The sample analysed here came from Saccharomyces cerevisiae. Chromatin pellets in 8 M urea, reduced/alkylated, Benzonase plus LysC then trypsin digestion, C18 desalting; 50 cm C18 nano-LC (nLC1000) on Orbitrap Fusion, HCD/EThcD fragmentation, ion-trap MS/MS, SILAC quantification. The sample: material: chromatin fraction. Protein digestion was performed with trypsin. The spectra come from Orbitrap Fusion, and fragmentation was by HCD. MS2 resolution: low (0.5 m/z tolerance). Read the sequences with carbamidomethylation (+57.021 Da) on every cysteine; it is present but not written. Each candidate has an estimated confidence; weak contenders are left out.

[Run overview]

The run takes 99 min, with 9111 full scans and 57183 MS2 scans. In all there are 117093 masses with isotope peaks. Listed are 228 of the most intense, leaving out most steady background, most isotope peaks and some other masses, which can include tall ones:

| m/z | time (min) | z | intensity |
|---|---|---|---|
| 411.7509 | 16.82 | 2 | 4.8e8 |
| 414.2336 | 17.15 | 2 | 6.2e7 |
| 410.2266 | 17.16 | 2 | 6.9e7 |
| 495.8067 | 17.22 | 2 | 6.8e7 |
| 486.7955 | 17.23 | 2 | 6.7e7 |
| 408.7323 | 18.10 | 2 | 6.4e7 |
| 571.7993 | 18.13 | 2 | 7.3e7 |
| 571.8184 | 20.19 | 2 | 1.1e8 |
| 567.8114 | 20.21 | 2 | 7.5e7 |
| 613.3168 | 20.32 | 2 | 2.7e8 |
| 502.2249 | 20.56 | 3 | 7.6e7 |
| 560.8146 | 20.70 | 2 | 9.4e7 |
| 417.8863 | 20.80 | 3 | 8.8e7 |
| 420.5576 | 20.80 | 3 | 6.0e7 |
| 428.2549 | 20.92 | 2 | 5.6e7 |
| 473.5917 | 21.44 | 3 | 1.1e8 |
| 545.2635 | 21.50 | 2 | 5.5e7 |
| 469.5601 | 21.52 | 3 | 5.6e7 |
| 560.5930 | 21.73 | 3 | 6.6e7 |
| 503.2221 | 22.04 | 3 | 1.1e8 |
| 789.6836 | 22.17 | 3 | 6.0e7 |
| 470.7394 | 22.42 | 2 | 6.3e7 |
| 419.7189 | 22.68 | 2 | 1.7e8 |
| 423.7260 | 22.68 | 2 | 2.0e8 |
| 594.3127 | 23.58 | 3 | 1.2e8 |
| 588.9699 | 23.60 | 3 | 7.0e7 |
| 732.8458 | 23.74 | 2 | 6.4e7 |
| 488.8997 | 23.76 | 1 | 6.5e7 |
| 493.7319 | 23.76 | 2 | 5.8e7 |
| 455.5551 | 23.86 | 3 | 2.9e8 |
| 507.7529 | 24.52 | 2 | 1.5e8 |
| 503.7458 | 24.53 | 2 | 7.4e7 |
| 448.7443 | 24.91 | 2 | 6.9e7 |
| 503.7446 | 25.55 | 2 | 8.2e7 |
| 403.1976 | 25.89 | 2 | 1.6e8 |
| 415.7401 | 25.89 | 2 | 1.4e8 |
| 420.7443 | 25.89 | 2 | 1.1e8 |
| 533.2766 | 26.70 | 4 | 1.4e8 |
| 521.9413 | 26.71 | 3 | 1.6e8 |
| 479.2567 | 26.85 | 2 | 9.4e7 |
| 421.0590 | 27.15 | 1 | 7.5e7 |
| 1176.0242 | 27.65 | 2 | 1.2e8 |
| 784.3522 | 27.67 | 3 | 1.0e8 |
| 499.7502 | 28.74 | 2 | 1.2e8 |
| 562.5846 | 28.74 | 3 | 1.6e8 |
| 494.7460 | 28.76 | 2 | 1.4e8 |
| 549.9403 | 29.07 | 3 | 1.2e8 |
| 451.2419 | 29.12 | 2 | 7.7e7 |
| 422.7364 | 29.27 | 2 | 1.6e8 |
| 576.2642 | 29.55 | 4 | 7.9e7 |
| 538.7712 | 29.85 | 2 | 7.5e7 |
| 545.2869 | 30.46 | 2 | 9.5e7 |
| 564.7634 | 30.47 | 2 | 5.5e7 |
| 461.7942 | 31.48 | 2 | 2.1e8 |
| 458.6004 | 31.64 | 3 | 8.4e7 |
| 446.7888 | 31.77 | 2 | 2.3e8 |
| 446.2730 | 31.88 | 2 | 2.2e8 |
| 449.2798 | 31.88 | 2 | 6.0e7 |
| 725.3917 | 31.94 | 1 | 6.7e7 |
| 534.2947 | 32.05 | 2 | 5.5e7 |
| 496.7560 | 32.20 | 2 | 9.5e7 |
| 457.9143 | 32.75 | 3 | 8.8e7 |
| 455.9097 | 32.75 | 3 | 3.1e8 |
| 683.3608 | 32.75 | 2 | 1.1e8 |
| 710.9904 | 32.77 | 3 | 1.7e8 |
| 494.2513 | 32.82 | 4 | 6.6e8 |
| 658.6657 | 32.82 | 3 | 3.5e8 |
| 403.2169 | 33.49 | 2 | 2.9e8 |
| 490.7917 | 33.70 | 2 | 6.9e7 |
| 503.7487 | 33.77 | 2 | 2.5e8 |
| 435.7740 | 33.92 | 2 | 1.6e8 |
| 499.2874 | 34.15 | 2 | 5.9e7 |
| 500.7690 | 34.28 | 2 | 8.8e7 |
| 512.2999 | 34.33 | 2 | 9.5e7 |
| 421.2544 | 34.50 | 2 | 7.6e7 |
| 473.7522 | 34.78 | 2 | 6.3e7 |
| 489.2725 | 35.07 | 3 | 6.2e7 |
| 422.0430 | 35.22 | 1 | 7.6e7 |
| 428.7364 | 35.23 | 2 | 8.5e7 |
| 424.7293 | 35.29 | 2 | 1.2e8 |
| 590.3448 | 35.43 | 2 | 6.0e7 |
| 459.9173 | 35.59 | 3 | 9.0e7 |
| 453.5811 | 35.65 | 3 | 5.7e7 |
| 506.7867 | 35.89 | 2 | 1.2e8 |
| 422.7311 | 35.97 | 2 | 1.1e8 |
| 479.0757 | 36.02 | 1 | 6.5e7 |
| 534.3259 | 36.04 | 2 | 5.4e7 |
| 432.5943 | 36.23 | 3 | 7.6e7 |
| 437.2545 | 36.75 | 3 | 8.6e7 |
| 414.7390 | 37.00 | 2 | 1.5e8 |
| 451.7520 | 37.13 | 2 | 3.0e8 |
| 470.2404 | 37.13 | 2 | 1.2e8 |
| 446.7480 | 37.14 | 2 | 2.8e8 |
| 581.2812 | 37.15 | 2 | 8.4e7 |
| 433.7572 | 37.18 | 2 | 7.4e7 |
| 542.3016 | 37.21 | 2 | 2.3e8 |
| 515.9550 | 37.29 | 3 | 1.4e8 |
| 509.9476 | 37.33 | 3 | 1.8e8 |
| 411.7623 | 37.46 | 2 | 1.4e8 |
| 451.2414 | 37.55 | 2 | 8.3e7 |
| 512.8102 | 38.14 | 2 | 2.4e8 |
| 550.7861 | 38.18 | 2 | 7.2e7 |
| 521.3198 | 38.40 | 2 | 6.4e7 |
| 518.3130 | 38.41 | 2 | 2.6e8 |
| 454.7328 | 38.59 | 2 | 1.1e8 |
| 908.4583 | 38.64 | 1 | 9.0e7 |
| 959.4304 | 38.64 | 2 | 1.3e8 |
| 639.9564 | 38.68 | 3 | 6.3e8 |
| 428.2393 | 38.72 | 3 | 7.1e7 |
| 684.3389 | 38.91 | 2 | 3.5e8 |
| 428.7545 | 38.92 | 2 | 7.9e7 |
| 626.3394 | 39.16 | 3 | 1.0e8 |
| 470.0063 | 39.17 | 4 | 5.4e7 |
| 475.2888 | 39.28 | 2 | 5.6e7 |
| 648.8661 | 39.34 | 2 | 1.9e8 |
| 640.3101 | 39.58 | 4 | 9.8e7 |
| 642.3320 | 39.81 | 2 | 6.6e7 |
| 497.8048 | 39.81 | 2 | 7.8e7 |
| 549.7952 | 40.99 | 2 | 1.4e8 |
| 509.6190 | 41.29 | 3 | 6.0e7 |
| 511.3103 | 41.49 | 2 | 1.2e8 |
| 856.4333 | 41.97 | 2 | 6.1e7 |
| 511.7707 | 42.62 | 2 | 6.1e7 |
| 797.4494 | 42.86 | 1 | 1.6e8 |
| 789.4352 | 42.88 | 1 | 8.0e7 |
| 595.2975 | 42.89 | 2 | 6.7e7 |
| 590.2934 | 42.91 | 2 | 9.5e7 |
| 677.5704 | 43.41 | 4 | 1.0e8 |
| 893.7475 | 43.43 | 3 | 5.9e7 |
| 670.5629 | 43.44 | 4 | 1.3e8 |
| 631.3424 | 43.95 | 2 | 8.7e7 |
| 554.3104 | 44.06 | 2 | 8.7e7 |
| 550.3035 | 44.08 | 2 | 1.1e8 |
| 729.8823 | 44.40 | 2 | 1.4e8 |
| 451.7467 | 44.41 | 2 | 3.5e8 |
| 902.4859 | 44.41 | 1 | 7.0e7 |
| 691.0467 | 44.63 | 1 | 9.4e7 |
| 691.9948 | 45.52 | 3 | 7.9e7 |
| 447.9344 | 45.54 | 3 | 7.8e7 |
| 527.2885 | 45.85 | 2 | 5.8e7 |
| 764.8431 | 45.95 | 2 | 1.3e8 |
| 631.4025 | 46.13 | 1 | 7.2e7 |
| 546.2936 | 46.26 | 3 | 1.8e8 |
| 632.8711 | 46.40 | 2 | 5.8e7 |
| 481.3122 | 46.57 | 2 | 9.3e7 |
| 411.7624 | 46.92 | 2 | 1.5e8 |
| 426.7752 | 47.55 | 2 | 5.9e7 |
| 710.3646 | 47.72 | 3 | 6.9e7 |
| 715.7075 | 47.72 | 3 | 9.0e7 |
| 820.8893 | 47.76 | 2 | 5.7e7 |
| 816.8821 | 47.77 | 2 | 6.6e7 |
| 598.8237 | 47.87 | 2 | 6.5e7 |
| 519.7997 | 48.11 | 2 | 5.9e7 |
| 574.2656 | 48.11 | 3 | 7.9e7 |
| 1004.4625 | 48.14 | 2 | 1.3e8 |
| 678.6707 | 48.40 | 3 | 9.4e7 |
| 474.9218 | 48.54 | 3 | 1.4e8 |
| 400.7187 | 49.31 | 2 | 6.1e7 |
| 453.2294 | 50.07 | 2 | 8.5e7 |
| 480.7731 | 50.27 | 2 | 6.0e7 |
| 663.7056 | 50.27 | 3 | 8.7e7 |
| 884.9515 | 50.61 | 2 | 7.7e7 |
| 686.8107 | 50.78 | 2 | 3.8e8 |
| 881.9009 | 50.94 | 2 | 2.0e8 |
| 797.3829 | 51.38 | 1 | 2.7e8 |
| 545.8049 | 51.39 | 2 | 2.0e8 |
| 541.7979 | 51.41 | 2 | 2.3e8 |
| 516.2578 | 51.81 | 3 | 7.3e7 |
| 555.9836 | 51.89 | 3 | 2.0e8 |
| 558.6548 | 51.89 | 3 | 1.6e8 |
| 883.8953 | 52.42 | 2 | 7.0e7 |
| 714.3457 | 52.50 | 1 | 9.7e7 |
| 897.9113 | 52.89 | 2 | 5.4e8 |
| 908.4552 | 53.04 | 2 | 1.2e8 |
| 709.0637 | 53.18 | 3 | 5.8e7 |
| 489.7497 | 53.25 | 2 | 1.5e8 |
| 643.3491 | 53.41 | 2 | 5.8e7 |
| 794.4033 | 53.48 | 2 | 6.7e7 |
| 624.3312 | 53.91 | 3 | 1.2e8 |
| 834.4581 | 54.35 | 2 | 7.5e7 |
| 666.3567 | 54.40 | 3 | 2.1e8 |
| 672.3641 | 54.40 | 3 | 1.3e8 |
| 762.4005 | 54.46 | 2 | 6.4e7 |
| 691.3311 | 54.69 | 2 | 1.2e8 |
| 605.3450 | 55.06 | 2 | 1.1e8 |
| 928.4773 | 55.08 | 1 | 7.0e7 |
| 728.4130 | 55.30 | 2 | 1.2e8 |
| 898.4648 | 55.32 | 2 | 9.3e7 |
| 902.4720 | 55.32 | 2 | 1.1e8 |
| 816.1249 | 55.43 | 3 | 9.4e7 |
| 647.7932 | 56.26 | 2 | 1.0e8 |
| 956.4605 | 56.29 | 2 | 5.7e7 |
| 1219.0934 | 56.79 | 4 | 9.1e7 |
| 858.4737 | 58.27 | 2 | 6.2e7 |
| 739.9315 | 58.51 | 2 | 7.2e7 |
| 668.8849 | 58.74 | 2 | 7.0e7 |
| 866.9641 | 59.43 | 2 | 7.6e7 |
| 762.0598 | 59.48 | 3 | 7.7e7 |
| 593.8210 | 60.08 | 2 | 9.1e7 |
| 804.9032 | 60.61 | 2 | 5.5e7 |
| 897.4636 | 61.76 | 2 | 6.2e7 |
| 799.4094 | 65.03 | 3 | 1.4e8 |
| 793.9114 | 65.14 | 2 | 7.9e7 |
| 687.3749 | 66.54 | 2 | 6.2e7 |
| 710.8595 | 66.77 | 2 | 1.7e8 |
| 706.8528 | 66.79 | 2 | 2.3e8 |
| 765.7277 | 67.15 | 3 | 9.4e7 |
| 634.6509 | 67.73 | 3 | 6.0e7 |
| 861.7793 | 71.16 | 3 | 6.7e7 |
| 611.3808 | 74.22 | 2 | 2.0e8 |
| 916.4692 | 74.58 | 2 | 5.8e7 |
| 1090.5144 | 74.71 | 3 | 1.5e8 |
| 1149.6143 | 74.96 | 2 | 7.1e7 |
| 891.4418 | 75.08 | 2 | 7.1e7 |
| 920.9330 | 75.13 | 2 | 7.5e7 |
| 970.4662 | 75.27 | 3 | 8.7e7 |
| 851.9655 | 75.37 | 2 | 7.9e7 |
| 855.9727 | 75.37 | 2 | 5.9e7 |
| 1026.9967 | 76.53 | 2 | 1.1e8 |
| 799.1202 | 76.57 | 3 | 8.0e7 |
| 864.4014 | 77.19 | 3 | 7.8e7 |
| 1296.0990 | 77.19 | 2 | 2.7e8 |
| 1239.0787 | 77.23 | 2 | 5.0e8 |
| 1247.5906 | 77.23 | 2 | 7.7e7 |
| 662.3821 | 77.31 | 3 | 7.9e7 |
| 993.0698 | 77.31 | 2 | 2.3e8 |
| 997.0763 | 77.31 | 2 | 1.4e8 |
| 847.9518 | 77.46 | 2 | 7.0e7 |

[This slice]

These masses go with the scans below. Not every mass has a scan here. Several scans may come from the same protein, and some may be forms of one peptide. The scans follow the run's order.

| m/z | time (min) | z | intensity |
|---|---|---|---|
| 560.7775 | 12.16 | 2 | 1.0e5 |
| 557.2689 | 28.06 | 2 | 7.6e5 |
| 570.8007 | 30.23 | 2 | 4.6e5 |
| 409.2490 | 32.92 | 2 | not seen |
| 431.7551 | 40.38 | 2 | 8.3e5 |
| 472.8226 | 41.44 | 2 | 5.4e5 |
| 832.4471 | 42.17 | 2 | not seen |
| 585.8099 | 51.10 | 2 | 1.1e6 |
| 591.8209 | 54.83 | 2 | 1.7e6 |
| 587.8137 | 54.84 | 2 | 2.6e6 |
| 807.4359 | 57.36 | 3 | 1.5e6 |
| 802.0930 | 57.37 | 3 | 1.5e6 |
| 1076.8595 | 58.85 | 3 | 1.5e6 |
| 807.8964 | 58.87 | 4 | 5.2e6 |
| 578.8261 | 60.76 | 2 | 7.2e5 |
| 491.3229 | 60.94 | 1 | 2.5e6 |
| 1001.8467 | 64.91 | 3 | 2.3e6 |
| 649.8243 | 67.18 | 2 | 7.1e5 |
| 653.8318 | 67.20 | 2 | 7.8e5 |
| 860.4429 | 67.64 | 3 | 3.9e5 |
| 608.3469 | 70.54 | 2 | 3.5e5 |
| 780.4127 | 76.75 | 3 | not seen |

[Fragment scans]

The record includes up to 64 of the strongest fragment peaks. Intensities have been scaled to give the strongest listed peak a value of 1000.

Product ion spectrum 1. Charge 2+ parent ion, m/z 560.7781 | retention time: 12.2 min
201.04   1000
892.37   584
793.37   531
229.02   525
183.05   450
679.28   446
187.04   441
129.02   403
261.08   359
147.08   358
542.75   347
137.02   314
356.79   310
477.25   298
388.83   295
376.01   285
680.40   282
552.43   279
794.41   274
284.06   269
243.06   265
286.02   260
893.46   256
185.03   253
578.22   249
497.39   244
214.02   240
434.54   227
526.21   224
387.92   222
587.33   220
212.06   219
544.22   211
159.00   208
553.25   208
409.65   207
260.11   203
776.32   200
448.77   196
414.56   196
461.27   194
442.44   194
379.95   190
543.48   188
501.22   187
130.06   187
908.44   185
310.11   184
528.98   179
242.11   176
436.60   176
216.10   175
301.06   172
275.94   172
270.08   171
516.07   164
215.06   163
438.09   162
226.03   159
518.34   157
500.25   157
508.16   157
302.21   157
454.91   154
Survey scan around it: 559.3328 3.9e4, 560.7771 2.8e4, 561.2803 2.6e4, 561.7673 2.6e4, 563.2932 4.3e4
Call: EVVNTTTDNK
ID confidence: near certain, 99%
Assignments: 147.08 -> y(1), 261.08 -> y(2), 376.01 -> y(3), 477.25 -> y(4), 578.22 -> y(5), 679.28 -> y(6), 793.37 -> y(7), 892.37 -> y(8), 229.02 -> b(2), 129.02 -> y(1)-H2O, 243.06 -> y(2)-H2O, 776.32 -> y(7)-NH3, 310.11 -> b(3)-H2O, 526.21 -> b(5)-NH3, 201.04 -> a(2), 794.41 -> y(7) M+1, 893.46 -> y(8) M+1

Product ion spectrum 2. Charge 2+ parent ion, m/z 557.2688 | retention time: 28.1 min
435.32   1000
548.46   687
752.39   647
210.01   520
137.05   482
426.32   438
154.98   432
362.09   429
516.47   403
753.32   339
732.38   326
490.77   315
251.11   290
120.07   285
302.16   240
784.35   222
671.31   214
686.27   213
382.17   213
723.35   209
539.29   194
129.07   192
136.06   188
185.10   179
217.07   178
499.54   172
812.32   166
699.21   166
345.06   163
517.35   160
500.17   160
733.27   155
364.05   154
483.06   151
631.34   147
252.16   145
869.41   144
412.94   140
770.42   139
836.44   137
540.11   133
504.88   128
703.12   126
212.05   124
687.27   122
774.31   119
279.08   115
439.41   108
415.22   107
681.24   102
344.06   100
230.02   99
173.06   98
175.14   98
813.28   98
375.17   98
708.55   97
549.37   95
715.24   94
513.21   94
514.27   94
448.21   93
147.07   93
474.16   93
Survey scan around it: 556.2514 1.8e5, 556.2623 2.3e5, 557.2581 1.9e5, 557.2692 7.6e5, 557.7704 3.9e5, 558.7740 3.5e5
Call: DEHTSELFK[+8.0142]
ID confidence: near certain, 99%
Assignments: 154.98 -> y(1), 302.16 -> y(2), 415.22 -> y(3), 631.34 -> y(5), 732.38 -> y(6), 869.41 -> y(7), 435.32 -> y(7)++, 382.17 -> b(3), 483.06 -> b(4), 699.21 -> b(6), 812.32 -> b(7), 137.05 -> y(1)-H2O, 364.05 -> b(3)-H2O, 681.24 -> b(6)-H2O, 217.07 -> a(2), 548.46 -> p-H2O++, 120.07 -> imm. F, 733.27 -> y(6) M+1, 813.28 -> b(7) M+1

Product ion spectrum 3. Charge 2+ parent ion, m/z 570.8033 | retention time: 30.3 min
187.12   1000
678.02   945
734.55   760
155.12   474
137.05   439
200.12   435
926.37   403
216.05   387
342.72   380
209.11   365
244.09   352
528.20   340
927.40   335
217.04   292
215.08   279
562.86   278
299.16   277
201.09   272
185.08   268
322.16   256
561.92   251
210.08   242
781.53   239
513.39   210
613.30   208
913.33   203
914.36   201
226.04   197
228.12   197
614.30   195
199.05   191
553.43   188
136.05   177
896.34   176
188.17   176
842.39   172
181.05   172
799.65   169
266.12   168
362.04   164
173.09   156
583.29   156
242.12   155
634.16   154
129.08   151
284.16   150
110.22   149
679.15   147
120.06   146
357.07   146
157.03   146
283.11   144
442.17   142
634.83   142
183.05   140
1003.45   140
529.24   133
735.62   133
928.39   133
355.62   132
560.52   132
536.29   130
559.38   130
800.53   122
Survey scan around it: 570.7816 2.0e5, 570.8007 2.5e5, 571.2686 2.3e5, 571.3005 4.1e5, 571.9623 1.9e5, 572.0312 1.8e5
Call: TLDDLTAQQK[+8.0142]
ID confidence: toss-up, 40%
Assignments: 155.12 -> y(1), 283.11 -> y(2), 583.29 -> y(5), 926.37 -> y(8), 215.08 -> b(2), 137.05 -> y(1)-H2O, 266.12 -> y(2)-NH3, 187.12 -> a(2), 561.92 -> p-H2O++

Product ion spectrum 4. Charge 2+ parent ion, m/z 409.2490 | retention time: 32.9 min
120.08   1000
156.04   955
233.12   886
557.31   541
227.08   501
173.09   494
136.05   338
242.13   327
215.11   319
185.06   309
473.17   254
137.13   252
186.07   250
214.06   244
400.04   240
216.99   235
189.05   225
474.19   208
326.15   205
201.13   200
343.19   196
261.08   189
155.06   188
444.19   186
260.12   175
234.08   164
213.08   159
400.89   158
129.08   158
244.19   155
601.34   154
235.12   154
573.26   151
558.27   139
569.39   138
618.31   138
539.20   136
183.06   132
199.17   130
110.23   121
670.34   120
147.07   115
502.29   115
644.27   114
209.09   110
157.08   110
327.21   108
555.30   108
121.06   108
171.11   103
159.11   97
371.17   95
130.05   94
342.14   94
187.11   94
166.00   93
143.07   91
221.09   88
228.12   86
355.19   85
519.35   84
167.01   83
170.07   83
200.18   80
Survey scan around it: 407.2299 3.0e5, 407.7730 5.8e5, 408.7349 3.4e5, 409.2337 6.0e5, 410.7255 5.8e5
Call: FILTTSK[+8.0142]
ID confidence: near certain, 99%
Assignments: 155.06 -> y(1), 242.13 -> y(2), 343.19 -> y(3), 444.19 -> y(4), 557.31 -> y(5), 670.34 -> y(6), 261.08 -> b(2), 326.15 -> y(3)-NH3, 233.12 -> a(2)

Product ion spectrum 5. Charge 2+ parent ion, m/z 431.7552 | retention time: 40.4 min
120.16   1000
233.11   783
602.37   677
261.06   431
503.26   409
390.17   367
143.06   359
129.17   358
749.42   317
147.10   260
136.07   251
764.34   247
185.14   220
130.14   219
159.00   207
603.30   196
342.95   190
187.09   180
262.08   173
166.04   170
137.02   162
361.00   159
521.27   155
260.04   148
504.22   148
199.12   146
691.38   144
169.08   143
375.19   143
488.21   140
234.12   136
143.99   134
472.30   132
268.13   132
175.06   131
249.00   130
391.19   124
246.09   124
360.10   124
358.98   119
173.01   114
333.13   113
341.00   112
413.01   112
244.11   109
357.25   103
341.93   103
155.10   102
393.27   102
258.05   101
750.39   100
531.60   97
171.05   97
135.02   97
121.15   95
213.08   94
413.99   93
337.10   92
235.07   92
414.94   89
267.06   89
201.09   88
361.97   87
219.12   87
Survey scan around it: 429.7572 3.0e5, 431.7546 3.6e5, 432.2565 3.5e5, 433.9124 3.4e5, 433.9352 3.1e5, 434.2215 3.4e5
Call: LFNEVIK
ID confidence: likely, 80%
Next best: FLNEVLK, long shot, 15%
More than one peptide fits the precursor and some of the fragments.
Assignments for the first candidate: 147.10 -> y(1), 260.04 -> y(2), 488.21 -> y(4), 602.37 -> y(5), 749.42 -> y(6), 261.06 -> b(2), 375.19 -> b(3), 129.17 -> y(1)-H2O, 357.25 -> b(3)-H2O, 233.11 -> a(2), 120.16 -> imm. F, 750.39 -> y(6) M+1

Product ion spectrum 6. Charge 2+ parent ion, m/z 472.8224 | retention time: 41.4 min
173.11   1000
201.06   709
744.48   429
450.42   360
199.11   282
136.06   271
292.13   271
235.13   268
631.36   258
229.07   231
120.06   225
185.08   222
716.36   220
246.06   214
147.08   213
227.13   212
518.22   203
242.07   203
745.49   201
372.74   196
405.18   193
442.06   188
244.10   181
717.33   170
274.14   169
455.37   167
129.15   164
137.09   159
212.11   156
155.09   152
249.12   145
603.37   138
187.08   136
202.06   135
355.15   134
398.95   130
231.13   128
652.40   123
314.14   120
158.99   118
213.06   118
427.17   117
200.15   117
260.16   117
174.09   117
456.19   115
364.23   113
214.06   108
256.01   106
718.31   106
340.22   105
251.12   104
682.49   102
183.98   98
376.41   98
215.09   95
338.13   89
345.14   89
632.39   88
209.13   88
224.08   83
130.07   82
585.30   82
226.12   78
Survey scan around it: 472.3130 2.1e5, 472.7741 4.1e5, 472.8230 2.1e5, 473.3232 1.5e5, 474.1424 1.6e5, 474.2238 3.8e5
Call: SILLILHK[+8.0142]
ID confidence: near certain, 99%
Assignments: 155.09 -> y(1), 292.13 -> y(2), 405.18 -> y(3), 518.22 -> y(4), 631.36 -> y(5), 744.48 -> y(6), 372.74 -> y(6)++, 201.06 -> b(2), 314.14 -> b(3), 427.17 -> b(4), 274.14 -> y(2)-H2O, 173.11 -> a(2), 632.39 -> y(5) M+1, 745.49 -> y(6) M+1

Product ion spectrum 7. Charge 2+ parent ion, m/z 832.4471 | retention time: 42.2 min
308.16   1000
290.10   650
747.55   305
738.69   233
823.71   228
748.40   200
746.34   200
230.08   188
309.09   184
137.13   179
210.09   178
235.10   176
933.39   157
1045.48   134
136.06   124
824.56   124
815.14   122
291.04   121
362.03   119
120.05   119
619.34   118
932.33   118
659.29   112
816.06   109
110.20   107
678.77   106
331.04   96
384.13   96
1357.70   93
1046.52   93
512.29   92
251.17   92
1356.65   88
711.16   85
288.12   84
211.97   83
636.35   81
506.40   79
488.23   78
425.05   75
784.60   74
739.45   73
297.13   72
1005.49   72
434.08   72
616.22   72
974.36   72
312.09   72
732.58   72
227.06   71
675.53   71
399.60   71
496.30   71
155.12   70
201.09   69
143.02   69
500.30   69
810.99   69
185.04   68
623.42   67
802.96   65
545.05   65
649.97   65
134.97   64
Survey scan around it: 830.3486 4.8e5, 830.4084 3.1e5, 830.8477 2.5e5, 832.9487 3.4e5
Call: GIHPTIIADSFQSAAK[+8.0142]
ID confidence: near certain, 99%
Assignments: 155.12 -> y(1), 297.13 -> y(3), 384.13 -> y(4), 512.29 -> y(5), 659.29 -> y(6), 746.34 -> y(7), 932.33 -> y(9), 1045.48 -> y(10), 1356.65 -> y(13), 678.77 -> y(13)++, 747.55 -> y(14)++, 308.16 -> b(3), 506.40 -> b(5), 619.34 -> b(6), 732.58 -> b(7), 1005.49 -> b(10), 137.13 -> y(1)-H2O, 290.10 -> b(3)-H2O, 488.23 -> b(5)-H2O, 143.02 -> a(2), 823.71 -> p-H2O++, 110.20 -> imm. H, 120.05 -> imm. F, 1046.52 -> y(10) M+1, 1357.70 -> y(13) M+1

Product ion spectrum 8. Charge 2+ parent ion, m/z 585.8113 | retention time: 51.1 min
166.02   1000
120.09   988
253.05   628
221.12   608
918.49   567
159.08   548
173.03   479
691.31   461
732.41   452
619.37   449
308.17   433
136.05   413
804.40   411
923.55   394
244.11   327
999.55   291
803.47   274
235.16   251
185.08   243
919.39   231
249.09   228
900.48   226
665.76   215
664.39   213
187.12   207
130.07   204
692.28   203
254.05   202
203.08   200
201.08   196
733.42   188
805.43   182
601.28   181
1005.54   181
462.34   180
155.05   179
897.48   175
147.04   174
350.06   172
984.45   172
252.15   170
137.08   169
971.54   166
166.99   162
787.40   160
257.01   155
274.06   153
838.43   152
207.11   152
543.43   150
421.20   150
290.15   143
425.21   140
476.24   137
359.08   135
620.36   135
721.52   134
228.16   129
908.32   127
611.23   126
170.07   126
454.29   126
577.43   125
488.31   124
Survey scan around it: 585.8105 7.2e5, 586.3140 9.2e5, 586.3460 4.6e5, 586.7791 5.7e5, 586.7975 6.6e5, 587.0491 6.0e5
Compared with scan 7, the neutral mass is about 493.27 Da lighter. Recurring here: that scan's b(3), b(6), b(7) and b(10). Moved by the same mass: scan 7's y(6) to 166.02 (y(1) here), y(7) to 253.05 (y(2) here).
Call: GIHPTIIADSF
ID confidence: near certain, 99%
Assignments: 166.02 -> y(1), 253.05 -> y(2), 308.17 -> b(3), 619.37 -> b(6), 732.41 -> b(7), 803.47 -> b(8), 918.49 -> b(9), 1005.54 -> b(10), 421.20 -> y(4)-H2O, 290.15 -> b(3)-H2O, 488.31 -> b(5)-H2O, 601.28 -> b(6)-H2O, 900.48 -> b(9)-H2O, 120.09 -> imm. F, 620.36 -> b(6) M+1, 733.42 -> b(7) M+1, 919.39 -> b(9) M+1

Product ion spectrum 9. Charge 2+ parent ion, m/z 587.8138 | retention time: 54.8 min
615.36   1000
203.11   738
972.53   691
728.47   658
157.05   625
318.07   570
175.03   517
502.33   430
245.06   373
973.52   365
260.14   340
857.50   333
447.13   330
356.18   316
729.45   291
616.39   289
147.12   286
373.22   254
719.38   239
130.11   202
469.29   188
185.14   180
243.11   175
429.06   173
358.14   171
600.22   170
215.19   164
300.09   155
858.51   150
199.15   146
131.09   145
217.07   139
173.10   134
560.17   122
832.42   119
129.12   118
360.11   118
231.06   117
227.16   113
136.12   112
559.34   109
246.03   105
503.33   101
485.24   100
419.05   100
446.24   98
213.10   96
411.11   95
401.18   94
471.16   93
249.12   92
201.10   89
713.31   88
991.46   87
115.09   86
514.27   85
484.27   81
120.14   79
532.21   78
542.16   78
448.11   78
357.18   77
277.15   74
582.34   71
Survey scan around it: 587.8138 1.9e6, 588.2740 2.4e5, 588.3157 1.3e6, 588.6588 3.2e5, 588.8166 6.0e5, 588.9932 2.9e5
Call: SDDEIIEIIK
ID confidence: near certain, 99%
Assignments: 147.12 -> y(1), 260.14 -> y(2), 373.22 -> y(3), 502.33 -> y(4), 615.36 -> y(5), 728.47 -> y(6), 857.50 -> y(7), 972.53 -> y(8), 203.11 -> b(2), 318.07 -> b(3), 447.13 -> b(4), 560.17 -> b(5), 129.12 -> y(1)-H2O, 130.11 -> y(1)-NH3, 243.11 -> y(2)-NH3, 484.27 -> y(4)-H2O, 485.24 -> y(4)-NH3, 300.09 -> b(3)-H2O, 429.06 -> b(4)-H2O, 542.16 -> b(5)-H2O, 175.03 -> a(2), 419.05 -> a(4), 532.21 -> a(5), 448.11 -> b(4) M+1, 503.33 -> y(4) M+1, 616.39 -> y(5) M+1, 729.45 -> y(6) M+1, 858.51 -> y(7) M+1, 973.52 -> y(8) M+1

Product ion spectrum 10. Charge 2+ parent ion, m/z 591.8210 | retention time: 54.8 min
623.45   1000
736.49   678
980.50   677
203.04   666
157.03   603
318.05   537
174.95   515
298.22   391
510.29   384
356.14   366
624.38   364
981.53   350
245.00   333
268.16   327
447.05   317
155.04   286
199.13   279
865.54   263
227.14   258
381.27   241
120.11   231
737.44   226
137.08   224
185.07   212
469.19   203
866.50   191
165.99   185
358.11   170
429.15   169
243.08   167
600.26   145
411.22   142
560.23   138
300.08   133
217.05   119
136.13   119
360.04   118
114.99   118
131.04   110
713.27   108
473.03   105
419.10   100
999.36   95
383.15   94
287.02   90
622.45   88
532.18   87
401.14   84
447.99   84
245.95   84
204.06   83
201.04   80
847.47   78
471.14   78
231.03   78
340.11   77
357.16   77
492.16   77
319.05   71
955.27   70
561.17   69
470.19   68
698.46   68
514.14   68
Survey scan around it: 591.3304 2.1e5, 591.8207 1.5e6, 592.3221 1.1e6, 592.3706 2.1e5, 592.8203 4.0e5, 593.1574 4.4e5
Relative to scan 9, the neutral mass is about 8.01 Da heavier. Shared peaks include scan 9's b(2), b(3), b(4) and b(5). Shifted by that mass: that scan's y(1) to 155.04, y(2) to 268.16, y(3) to 381.27, y(4) to 510.29, y(5) to 623.45.
Call: SDDEIIEIIK[+8.0142]
ID confidence: near certain, 99%
Assignments: 155.04 -> y(1), 268.16 -> y(2), 381.27 -> y(3), 510.29 -> y(4), 623.45 -> y(5), 736.49 -> y(6), 865.54 -> y(7), 980.50 -> y(8), 203.04 -> b(2), 318.05 -> b(3), 447.05 -> b(4), 560.23 -> b(5), 137.08 -> y(1)-H2O, 492.16 -> y(4)-H2O, 847.47 -> y(7)-H2O, 185.07 -> b(2)-H2O, 300.08 -> b(3)-H2O, 429.15 -> b(4)-H2O, 174.95 -> a(2), 419.10 -> a(4), 532.18 -> a(5), 447.99 -> b(4) M+1, 561.17 -> b(5) M+1, 624.38 -> y(5) M+1, 737.44 -> y(6) M+1, 981.53 -> y(8) M+1

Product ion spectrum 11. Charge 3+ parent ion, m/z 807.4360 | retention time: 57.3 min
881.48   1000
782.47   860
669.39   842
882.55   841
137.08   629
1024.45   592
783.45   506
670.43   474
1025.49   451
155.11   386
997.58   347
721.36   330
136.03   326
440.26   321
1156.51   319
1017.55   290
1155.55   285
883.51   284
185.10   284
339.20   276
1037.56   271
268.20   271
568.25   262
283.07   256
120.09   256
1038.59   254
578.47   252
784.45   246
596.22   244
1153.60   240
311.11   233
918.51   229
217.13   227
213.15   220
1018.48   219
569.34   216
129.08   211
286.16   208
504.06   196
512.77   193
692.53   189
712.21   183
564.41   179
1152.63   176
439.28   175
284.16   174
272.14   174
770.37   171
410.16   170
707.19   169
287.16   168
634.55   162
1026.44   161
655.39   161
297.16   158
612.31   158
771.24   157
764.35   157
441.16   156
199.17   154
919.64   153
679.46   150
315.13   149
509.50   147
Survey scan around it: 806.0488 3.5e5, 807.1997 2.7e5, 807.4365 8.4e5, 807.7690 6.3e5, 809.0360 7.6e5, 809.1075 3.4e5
Call: K[+8.0142]VGGTIDDTEMIDGVVLTQTAIK[+8.0142]
ID confidence: near certain, 99%
Assignments: 155.11 -> y(1), 268.20 -> y(2), 339.20 -> y(3), 440.26 -> y(4), 568.25 -> y(5), 669.39 -> y(6), 782.47 -> y(7), 881.48 -> y(8), 1037.56 -> y(10), 1152.63 -> y(11), 564.41 -> b(6), 679.46 -> b(7), 1024.45 -> b(10), 512.77 -> b(10)++, 1155.55 -> b(11), 578.47 -> b(11)++, 692.53 -> b(13)++, 770.37 -> b(15)++, 137.08 -> y(1)-H2O, 670.43 -> y(6) M+1, 783.45 -> y(7) M+1, 1025.49 -> b(10) M+1

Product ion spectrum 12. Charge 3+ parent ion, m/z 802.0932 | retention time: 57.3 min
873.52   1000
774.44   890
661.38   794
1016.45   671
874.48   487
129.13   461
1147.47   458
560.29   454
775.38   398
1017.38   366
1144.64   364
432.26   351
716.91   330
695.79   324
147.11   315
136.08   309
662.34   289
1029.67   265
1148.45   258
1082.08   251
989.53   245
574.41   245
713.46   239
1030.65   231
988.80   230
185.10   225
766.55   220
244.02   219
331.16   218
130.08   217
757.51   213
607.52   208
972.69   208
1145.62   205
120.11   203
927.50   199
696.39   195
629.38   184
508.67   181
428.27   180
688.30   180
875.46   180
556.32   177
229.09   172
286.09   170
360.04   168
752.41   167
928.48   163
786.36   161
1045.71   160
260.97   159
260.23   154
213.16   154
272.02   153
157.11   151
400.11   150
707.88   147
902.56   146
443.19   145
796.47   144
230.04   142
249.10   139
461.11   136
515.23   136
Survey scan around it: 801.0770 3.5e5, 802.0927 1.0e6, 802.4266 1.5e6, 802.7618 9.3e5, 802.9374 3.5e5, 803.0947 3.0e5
Call: KVGGTIDDTEMIDGVVLTQTAIK
ID confidence: near certain, 99%
Assignments: 147.11 -> y(1), 260.23 -> y(2), 432.26 -> y(4), 560.29 -> y(5), 661.38 -> y(6), 774.44 -> y(7), 873.52 -> y(8), 972.69 -> y(9), 1029.67 -> y(10), 1144.64 -> y(11), 629.38 -> y(12)++, 443.19 -> b(5), 556.32 -> b(6), 786.36 -> b(8), 1016.45 -> b(10), 508.67 -> b(10)++, 1147.47 -> b(11), 574.41 -> b(11)++, 688.30 -> b(13)++, 716.91 -> b(14)++, 766.55 -> b(15)++, 129.13 -> y(1)-H2O, 707.88 -> b(14)-H2O++, 331.16 -> y(3) or y(6)++, 757.51 -> b(15)-H2O++ or y(7)-NH3, 662.34 -> y(6) M+1, 775.38 -> y(7) M+1, 874.48 -> y(8) M+1, 1017.38 -> b(10) M+1, 1145.62 -> y(11) M+1, 1148.45 -> b(11) M+1

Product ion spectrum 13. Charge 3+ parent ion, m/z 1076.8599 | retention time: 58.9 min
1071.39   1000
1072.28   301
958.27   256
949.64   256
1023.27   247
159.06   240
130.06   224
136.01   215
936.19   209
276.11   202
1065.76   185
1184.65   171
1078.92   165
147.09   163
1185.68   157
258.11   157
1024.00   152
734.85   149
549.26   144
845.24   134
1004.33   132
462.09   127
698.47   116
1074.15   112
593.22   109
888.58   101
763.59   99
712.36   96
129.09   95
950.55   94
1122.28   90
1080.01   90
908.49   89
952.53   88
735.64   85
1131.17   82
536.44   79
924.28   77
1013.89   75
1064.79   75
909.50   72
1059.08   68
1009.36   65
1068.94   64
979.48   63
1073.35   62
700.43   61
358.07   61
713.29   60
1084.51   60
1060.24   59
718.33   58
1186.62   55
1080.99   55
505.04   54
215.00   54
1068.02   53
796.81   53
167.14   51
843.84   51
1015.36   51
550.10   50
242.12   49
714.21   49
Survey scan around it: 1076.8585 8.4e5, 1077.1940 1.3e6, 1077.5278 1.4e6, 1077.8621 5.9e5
Call: ELDLARPIYLPTASYGHFTNQEYSWEK
ID confidence: near certain, 99%
Assignments: 147.09 -> y(1), 276.11 -> y(2), 462.09 -> y(3), 549.26 -> y(4), 712.36 -> y(5), 734.85 -> y(11)++, 763.59 -> y(12)++, 845.24 -> y(13)++, 888.58 -> y(14)++, 358.07 -> b(3), 698.47 -> b(6), 908.49 -> b(8), 536.44 -> b(9)++, 949.64 -> b(17)++, 129.09 -> y(1)-H2O, 130.06 -> y(1)-NH3, 258.11 -> y(2)-H2O, 215.00 -> a(2), 1023.27 -> b(18)++ or y(17)++, 1184.65 -> b(10) or y(9), 136.01 -> imm. Y, 159.06 -> imm. W, 550.10 -> y(4) M+1

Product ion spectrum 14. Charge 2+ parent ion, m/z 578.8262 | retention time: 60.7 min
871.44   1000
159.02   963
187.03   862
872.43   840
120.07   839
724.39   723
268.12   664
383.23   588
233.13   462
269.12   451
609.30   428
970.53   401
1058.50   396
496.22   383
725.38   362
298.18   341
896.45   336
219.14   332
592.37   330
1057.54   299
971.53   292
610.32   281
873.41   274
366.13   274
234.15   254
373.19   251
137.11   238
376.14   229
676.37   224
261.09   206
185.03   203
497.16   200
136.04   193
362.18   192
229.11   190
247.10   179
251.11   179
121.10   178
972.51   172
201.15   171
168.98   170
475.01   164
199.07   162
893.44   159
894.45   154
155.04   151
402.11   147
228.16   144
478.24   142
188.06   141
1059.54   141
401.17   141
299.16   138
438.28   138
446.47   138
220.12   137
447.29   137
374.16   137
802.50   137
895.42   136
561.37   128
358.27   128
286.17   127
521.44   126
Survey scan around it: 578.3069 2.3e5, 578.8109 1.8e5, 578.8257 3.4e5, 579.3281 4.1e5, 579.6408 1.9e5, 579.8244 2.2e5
Call: VSVFDLINNK[+8.0142]
ID confidence: near certain, 99%
Assignments: 155.04 -> y(1), 383.23 -> y(3), 496.22 -> y(4), 609.30 -> y(5), 724.39 -> y(6), 871.44 -> y(7), 970.53 -> y(8), 1057.54 -> y(9), 187.03 -> b(2), 286.17 -> b(3), 137.11 -> y(1)-H2O, 251.11 -> y(2)-H2O, 366.13 -> y(3)-NH3, 478.24 -> y(4)-H2O, 168.98 -> b(2)-H2O, 268.12 -> b(3)-H2O, 159.02 -> a(2), 120.07 -> imm. F, 725.38 -> y(6) M+1, 971.53 -> y(8) M+1

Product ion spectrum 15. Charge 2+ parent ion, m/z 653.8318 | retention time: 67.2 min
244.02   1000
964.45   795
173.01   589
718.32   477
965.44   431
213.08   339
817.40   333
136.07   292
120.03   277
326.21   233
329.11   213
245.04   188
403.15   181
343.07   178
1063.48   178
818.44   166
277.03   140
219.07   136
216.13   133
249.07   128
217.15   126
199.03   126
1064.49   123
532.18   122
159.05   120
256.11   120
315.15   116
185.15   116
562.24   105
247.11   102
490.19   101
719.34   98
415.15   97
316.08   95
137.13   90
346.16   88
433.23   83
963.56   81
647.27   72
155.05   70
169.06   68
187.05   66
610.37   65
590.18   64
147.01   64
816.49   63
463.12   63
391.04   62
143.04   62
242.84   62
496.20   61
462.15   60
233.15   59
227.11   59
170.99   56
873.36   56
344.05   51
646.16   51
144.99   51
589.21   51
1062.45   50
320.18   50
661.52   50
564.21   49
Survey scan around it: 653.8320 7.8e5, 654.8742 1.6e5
Call: DGAVFVWEFTK[+8.0142]
ID confidence: near certain, 99%
Assignments: 256.11 -> y(2), 403.15 -> y(3), 532.18 -> y(4), 718.32 -> y(5), 817.40 -> y(6), 964.45 -> y(7), 1063.48 -> y(8), 173.01 -> b(2), 244.02 -> b(3), 343.07 -> b(4), 490.19 -> b(5), 589.21 -> b(6), 144.99 -> a(2), 216.13 -> a(3), 315.15 -> a(4), 462.15 -> a(5), 120.03 -> imm. F, 159.05 -> imm. W, 719.34 -> y(5) M+1, 818.44 -> y(6) M+1, 965.44 -> y(7) M+1, 1064.49 -> y(8) M+1

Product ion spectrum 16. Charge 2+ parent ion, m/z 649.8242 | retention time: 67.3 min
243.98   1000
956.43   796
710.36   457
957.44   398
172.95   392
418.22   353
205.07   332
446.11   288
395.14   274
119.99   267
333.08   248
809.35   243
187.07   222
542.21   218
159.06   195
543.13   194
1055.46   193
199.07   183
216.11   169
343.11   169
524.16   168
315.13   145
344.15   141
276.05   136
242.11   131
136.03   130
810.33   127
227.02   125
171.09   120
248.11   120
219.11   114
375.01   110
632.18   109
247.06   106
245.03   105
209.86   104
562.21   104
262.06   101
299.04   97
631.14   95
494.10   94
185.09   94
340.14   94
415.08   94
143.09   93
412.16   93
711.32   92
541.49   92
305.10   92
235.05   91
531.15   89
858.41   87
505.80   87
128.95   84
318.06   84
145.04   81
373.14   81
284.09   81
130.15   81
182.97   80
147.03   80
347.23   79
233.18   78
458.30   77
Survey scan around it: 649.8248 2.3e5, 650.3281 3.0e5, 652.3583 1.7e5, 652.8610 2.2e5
Compared with scan 15, this peptide measures about 8.02 Da lighter. Recurring here: scan 15's b(2), b(3) and b(4). Moved by the same mass: scan 15's y(2) to 248.11, y(3) to 395.14, y(4) to 524.16, y(5) to 710.36, y(6) to 809.35.
Call: DGAVFVWEFTK
ID confidence: near certain, 99%
Assignments: 147.03 -> y(1), 248.11 -> y(2), 395.14 -> y(3), 524.16 -> y(4), 710.36 -> y(5), 809.35 -> y(6), 956.43 -> y(7), 1055.46 -> y(8), 172.95 -> b(2), 243.98 -> b(3), 343.11 -> b(4), 128.95 -> y(1)-H2O, 145.04 -> a(2), 216.11 -> a(3), 315.13 -> a(4), 119.99 -> imm. F, 159.06 -> imm. W, 711.32 -> y(5) M+1, 810.33 -> y(6) M+1, 957.44 -> y(7) M+1

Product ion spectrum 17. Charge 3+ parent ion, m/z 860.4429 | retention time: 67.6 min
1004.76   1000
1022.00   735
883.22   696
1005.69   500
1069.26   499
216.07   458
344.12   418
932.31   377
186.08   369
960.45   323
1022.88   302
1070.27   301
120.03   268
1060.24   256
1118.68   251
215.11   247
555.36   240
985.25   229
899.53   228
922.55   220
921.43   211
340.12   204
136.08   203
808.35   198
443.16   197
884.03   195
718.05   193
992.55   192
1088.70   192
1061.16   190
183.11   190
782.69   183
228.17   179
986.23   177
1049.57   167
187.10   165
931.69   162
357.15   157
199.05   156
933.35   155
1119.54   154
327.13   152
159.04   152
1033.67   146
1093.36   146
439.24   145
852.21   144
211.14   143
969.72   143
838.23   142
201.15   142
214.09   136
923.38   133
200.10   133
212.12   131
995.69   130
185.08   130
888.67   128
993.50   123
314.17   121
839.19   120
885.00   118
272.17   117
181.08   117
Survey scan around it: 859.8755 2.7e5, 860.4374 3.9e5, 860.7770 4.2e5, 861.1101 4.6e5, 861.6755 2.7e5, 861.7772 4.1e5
Call: SQQVEPIEVYSDVLALSMR[+10.0083]PDGK[+8.0142]
ID confidence: very likely, 90%
Assignments: 212.12 -> y(2), 327.13 -> y(3), 808.35 -> y(7), 921.43 -> y(8), 992.55 -> y(9), 899.53 -> y(16)++, 1004.76 -> y(18)++, 1069.26 -> y(19)++, 216.07 -> b(2), 344.12 -> b(3), 443.16 -> b(4), 199.05 -> b(2)-NH3, 995.69 -> b(18)++ or y(18)-H2O++, 136.08 -> imm. Y, 993.50 -> y(9) M+1

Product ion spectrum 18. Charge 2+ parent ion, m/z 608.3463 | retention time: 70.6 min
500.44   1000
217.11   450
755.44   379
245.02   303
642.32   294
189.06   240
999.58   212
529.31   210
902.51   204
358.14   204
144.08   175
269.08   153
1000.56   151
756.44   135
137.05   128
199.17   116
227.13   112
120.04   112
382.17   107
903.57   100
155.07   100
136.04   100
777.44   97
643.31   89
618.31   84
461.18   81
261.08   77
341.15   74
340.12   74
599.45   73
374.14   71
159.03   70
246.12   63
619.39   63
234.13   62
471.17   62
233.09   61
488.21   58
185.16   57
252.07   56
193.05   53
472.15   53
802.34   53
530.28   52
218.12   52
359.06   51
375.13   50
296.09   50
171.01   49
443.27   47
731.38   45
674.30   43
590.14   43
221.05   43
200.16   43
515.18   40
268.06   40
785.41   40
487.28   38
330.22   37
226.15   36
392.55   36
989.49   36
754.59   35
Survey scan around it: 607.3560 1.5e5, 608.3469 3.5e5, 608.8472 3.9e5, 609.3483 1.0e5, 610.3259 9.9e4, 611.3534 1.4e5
Call: DTPFILFLNK[+8.0142]
ID confidence: near certain, 99%
Assignments: 155.07 -> y(1), 269.08 -> y(2), 382.17 -> y(3), 529.31 -> y(4), 642.32 -> y(5), 755.44 -> y(6), 902.51 -> y(7), 999.58 -> y(8), 500.44 -> y(8)++, 217.11 -> b(2), 461.18 -> b(4), 137.05 -> y(1)-H2O, 252.07 -> y(2)-NH3, 199.17 -> b(2)-H2O, 296.09 -> b(3)-H2O, 189.06 -> a(2), 599.45 -> p-H2O++, 120.04 -> imm. F, 530.28 -> y(4) M+1, 643.31 -> y(5) M+1, 756.44 -> y(6) M+1, 903.57 -> y(7) M+1, 1000.56 -> y(8) M+1

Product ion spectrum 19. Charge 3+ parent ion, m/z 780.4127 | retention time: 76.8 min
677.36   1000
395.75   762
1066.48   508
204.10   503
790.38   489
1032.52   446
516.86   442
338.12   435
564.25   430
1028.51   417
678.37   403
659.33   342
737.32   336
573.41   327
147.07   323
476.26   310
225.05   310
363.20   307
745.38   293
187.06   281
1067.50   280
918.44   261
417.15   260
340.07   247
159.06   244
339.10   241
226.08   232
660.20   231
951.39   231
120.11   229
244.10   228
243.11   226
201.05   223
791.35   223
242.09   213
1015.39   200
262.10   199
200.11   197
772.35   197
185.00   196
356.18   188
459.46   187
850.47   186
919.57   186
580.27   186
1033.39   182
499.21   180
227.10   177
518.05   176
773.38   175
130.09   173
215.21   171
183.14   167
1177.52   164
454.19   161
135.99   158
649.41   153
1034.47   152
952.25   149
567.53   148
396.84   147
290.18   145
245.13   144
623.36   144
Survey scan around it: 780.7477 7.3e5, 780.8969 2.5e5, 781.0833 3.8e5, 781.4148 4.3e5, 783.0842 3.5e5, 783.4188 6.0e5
Call: HSIPEILQNIQDTINFLTDK
ID confidence: near certain, 99%
Assignments: 147.07 -> y(1), 262.10 -> y(2), 363.20 -> y(3), 476.26 -> y(4), 623.36 -> y(5), 737.32 -> y(6), 850.47 -> y(7), 951.39 -> y(8), 1066.48 -> y(9), 225.05 -> b(2), 338.12 -> b(3), 564.25 -> b(5), 677.36 -> b(6), 790.38 -> b(7), 395.75 -> b(7)++, 918.44 -> b(8), 1032.52 -> b(9), 516.86 -> b(9)++, 573.41 -> b(10)++, 745.38 -> b(13)++, 130.09 -> y(1)-NH3, 244.10 -> y(2)-H2O, 1177.52 -> y(10)-NH3, 417.15 -> b(4)-H2O, 659.33 -> b(6)-H2O, 772.35 -> b(7)-H2O, 120.11 -> imm. F, 678.37 -> b(6) M+1, 791.35 -> b(7) M+1, 919.57 -> b(8) M+1, 952.25 -> y(8) M+1, 1033.39 -> b(9) M+1, 1067.50 -> y(9) M+1

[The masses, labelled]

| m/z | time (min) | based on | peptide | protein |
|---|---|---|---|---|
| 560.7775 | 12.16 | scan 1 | EVVNTTTDNK | PWP2 |
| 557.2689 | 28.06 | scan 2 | DEHTSELFK[+8.0142] | UTP30 |
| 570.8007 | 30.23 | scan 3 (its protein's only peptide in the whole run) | TLDDLTAQQK[+8.0142] (only a guess) | NUF2, if the peptide is right (rests on one peptide) |
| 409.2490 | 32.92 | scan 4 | FILTTSK[+8.0142] | PWP2 |
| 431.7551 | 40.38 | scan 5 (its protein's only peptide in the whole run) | LFNEVIK (uncertain) | TFC4, if the peptide is right (rests on one peptide) |
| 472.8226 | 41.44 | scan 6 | SILLILHK[+8.0142] | NOC4 |
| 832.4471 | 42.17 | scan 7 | GIHPTIIADSFQSAAK[+8.0142] | CCT4 |
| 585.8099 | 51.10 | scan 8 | GIHPTIIADSF | CCT4 |
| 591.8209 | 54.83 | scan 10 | SDDEIIEIIK[+8.0142] | SAM2 |
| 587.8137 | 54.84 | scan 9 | SDDEIIEIIK | SAM2 |
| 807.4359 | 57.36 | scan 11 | K[+8.0142]VGGTIDDTEMIDGVVLTQTAIK[+8.0142] | CCT4 |
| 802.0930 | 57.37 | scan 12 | KVGGTIDDTEMIDGVVLTQTAIK | CCT4 |
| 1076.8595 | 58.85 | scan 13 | ELDLARPIYLPTASYGHFTNQEYSWEK | SAM2 |
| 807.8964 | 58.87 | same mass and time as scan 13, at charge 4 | ELDLARPIYLPTASYGHFTNQEYSWEK | SAM2 |
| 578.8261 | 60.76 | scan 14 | VSVFDLINNK[+8.0142] | PWP2 |
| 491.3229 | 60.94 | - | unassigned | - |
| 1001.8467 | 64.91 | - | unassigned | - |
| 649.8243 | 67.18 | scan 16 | DGAVFVWEFTK | PWP2 |
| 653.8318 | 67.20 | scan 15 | DGAVFVWEFTK[+8.0142] | PWP2 |
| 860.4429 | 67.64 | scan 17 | SQQVEPIEVYSDVLALSMR[+10.0083]PDGK[+8.0142] | PWP2 |
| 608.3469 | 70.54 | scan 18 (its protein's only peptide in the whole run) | DTPFILFLNK[+8.0142] | GPA1 (rests on one peptide) |
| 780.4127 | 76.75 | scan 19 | HSIPEILQNIQDTINFLTDK | UTP30 |

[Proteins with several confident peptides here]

- Scans 1, 4, 14, 15, 16 and 17: 5 peptides of Periodic tryptophan protein 2 (PWP2, P25635). These scans cover residues 37-46, 160-166, 212-222, 506-528 and 834-843 of its 923 residues.
- Scans 2 and 19: 2 peptides of Ribosome biogenesis protein UTP30 (UTP30, P36144). These scans cover residues 90-98 and 207-226 of its 274 residues.
- Scans 7, 8, 11 and 12: 3 peptides of T-complex protein 1 subunit delta (CCT4, P39078). These scans cover residues 114-129 and 199-221 of its 528 residues.
- Scans 9, 10 and 13: 2 peptides of S-adenosylmethionine synthase 2 (SAM2, P19358). These scans cover residues 330-339 and 352-378 of its 384 residues.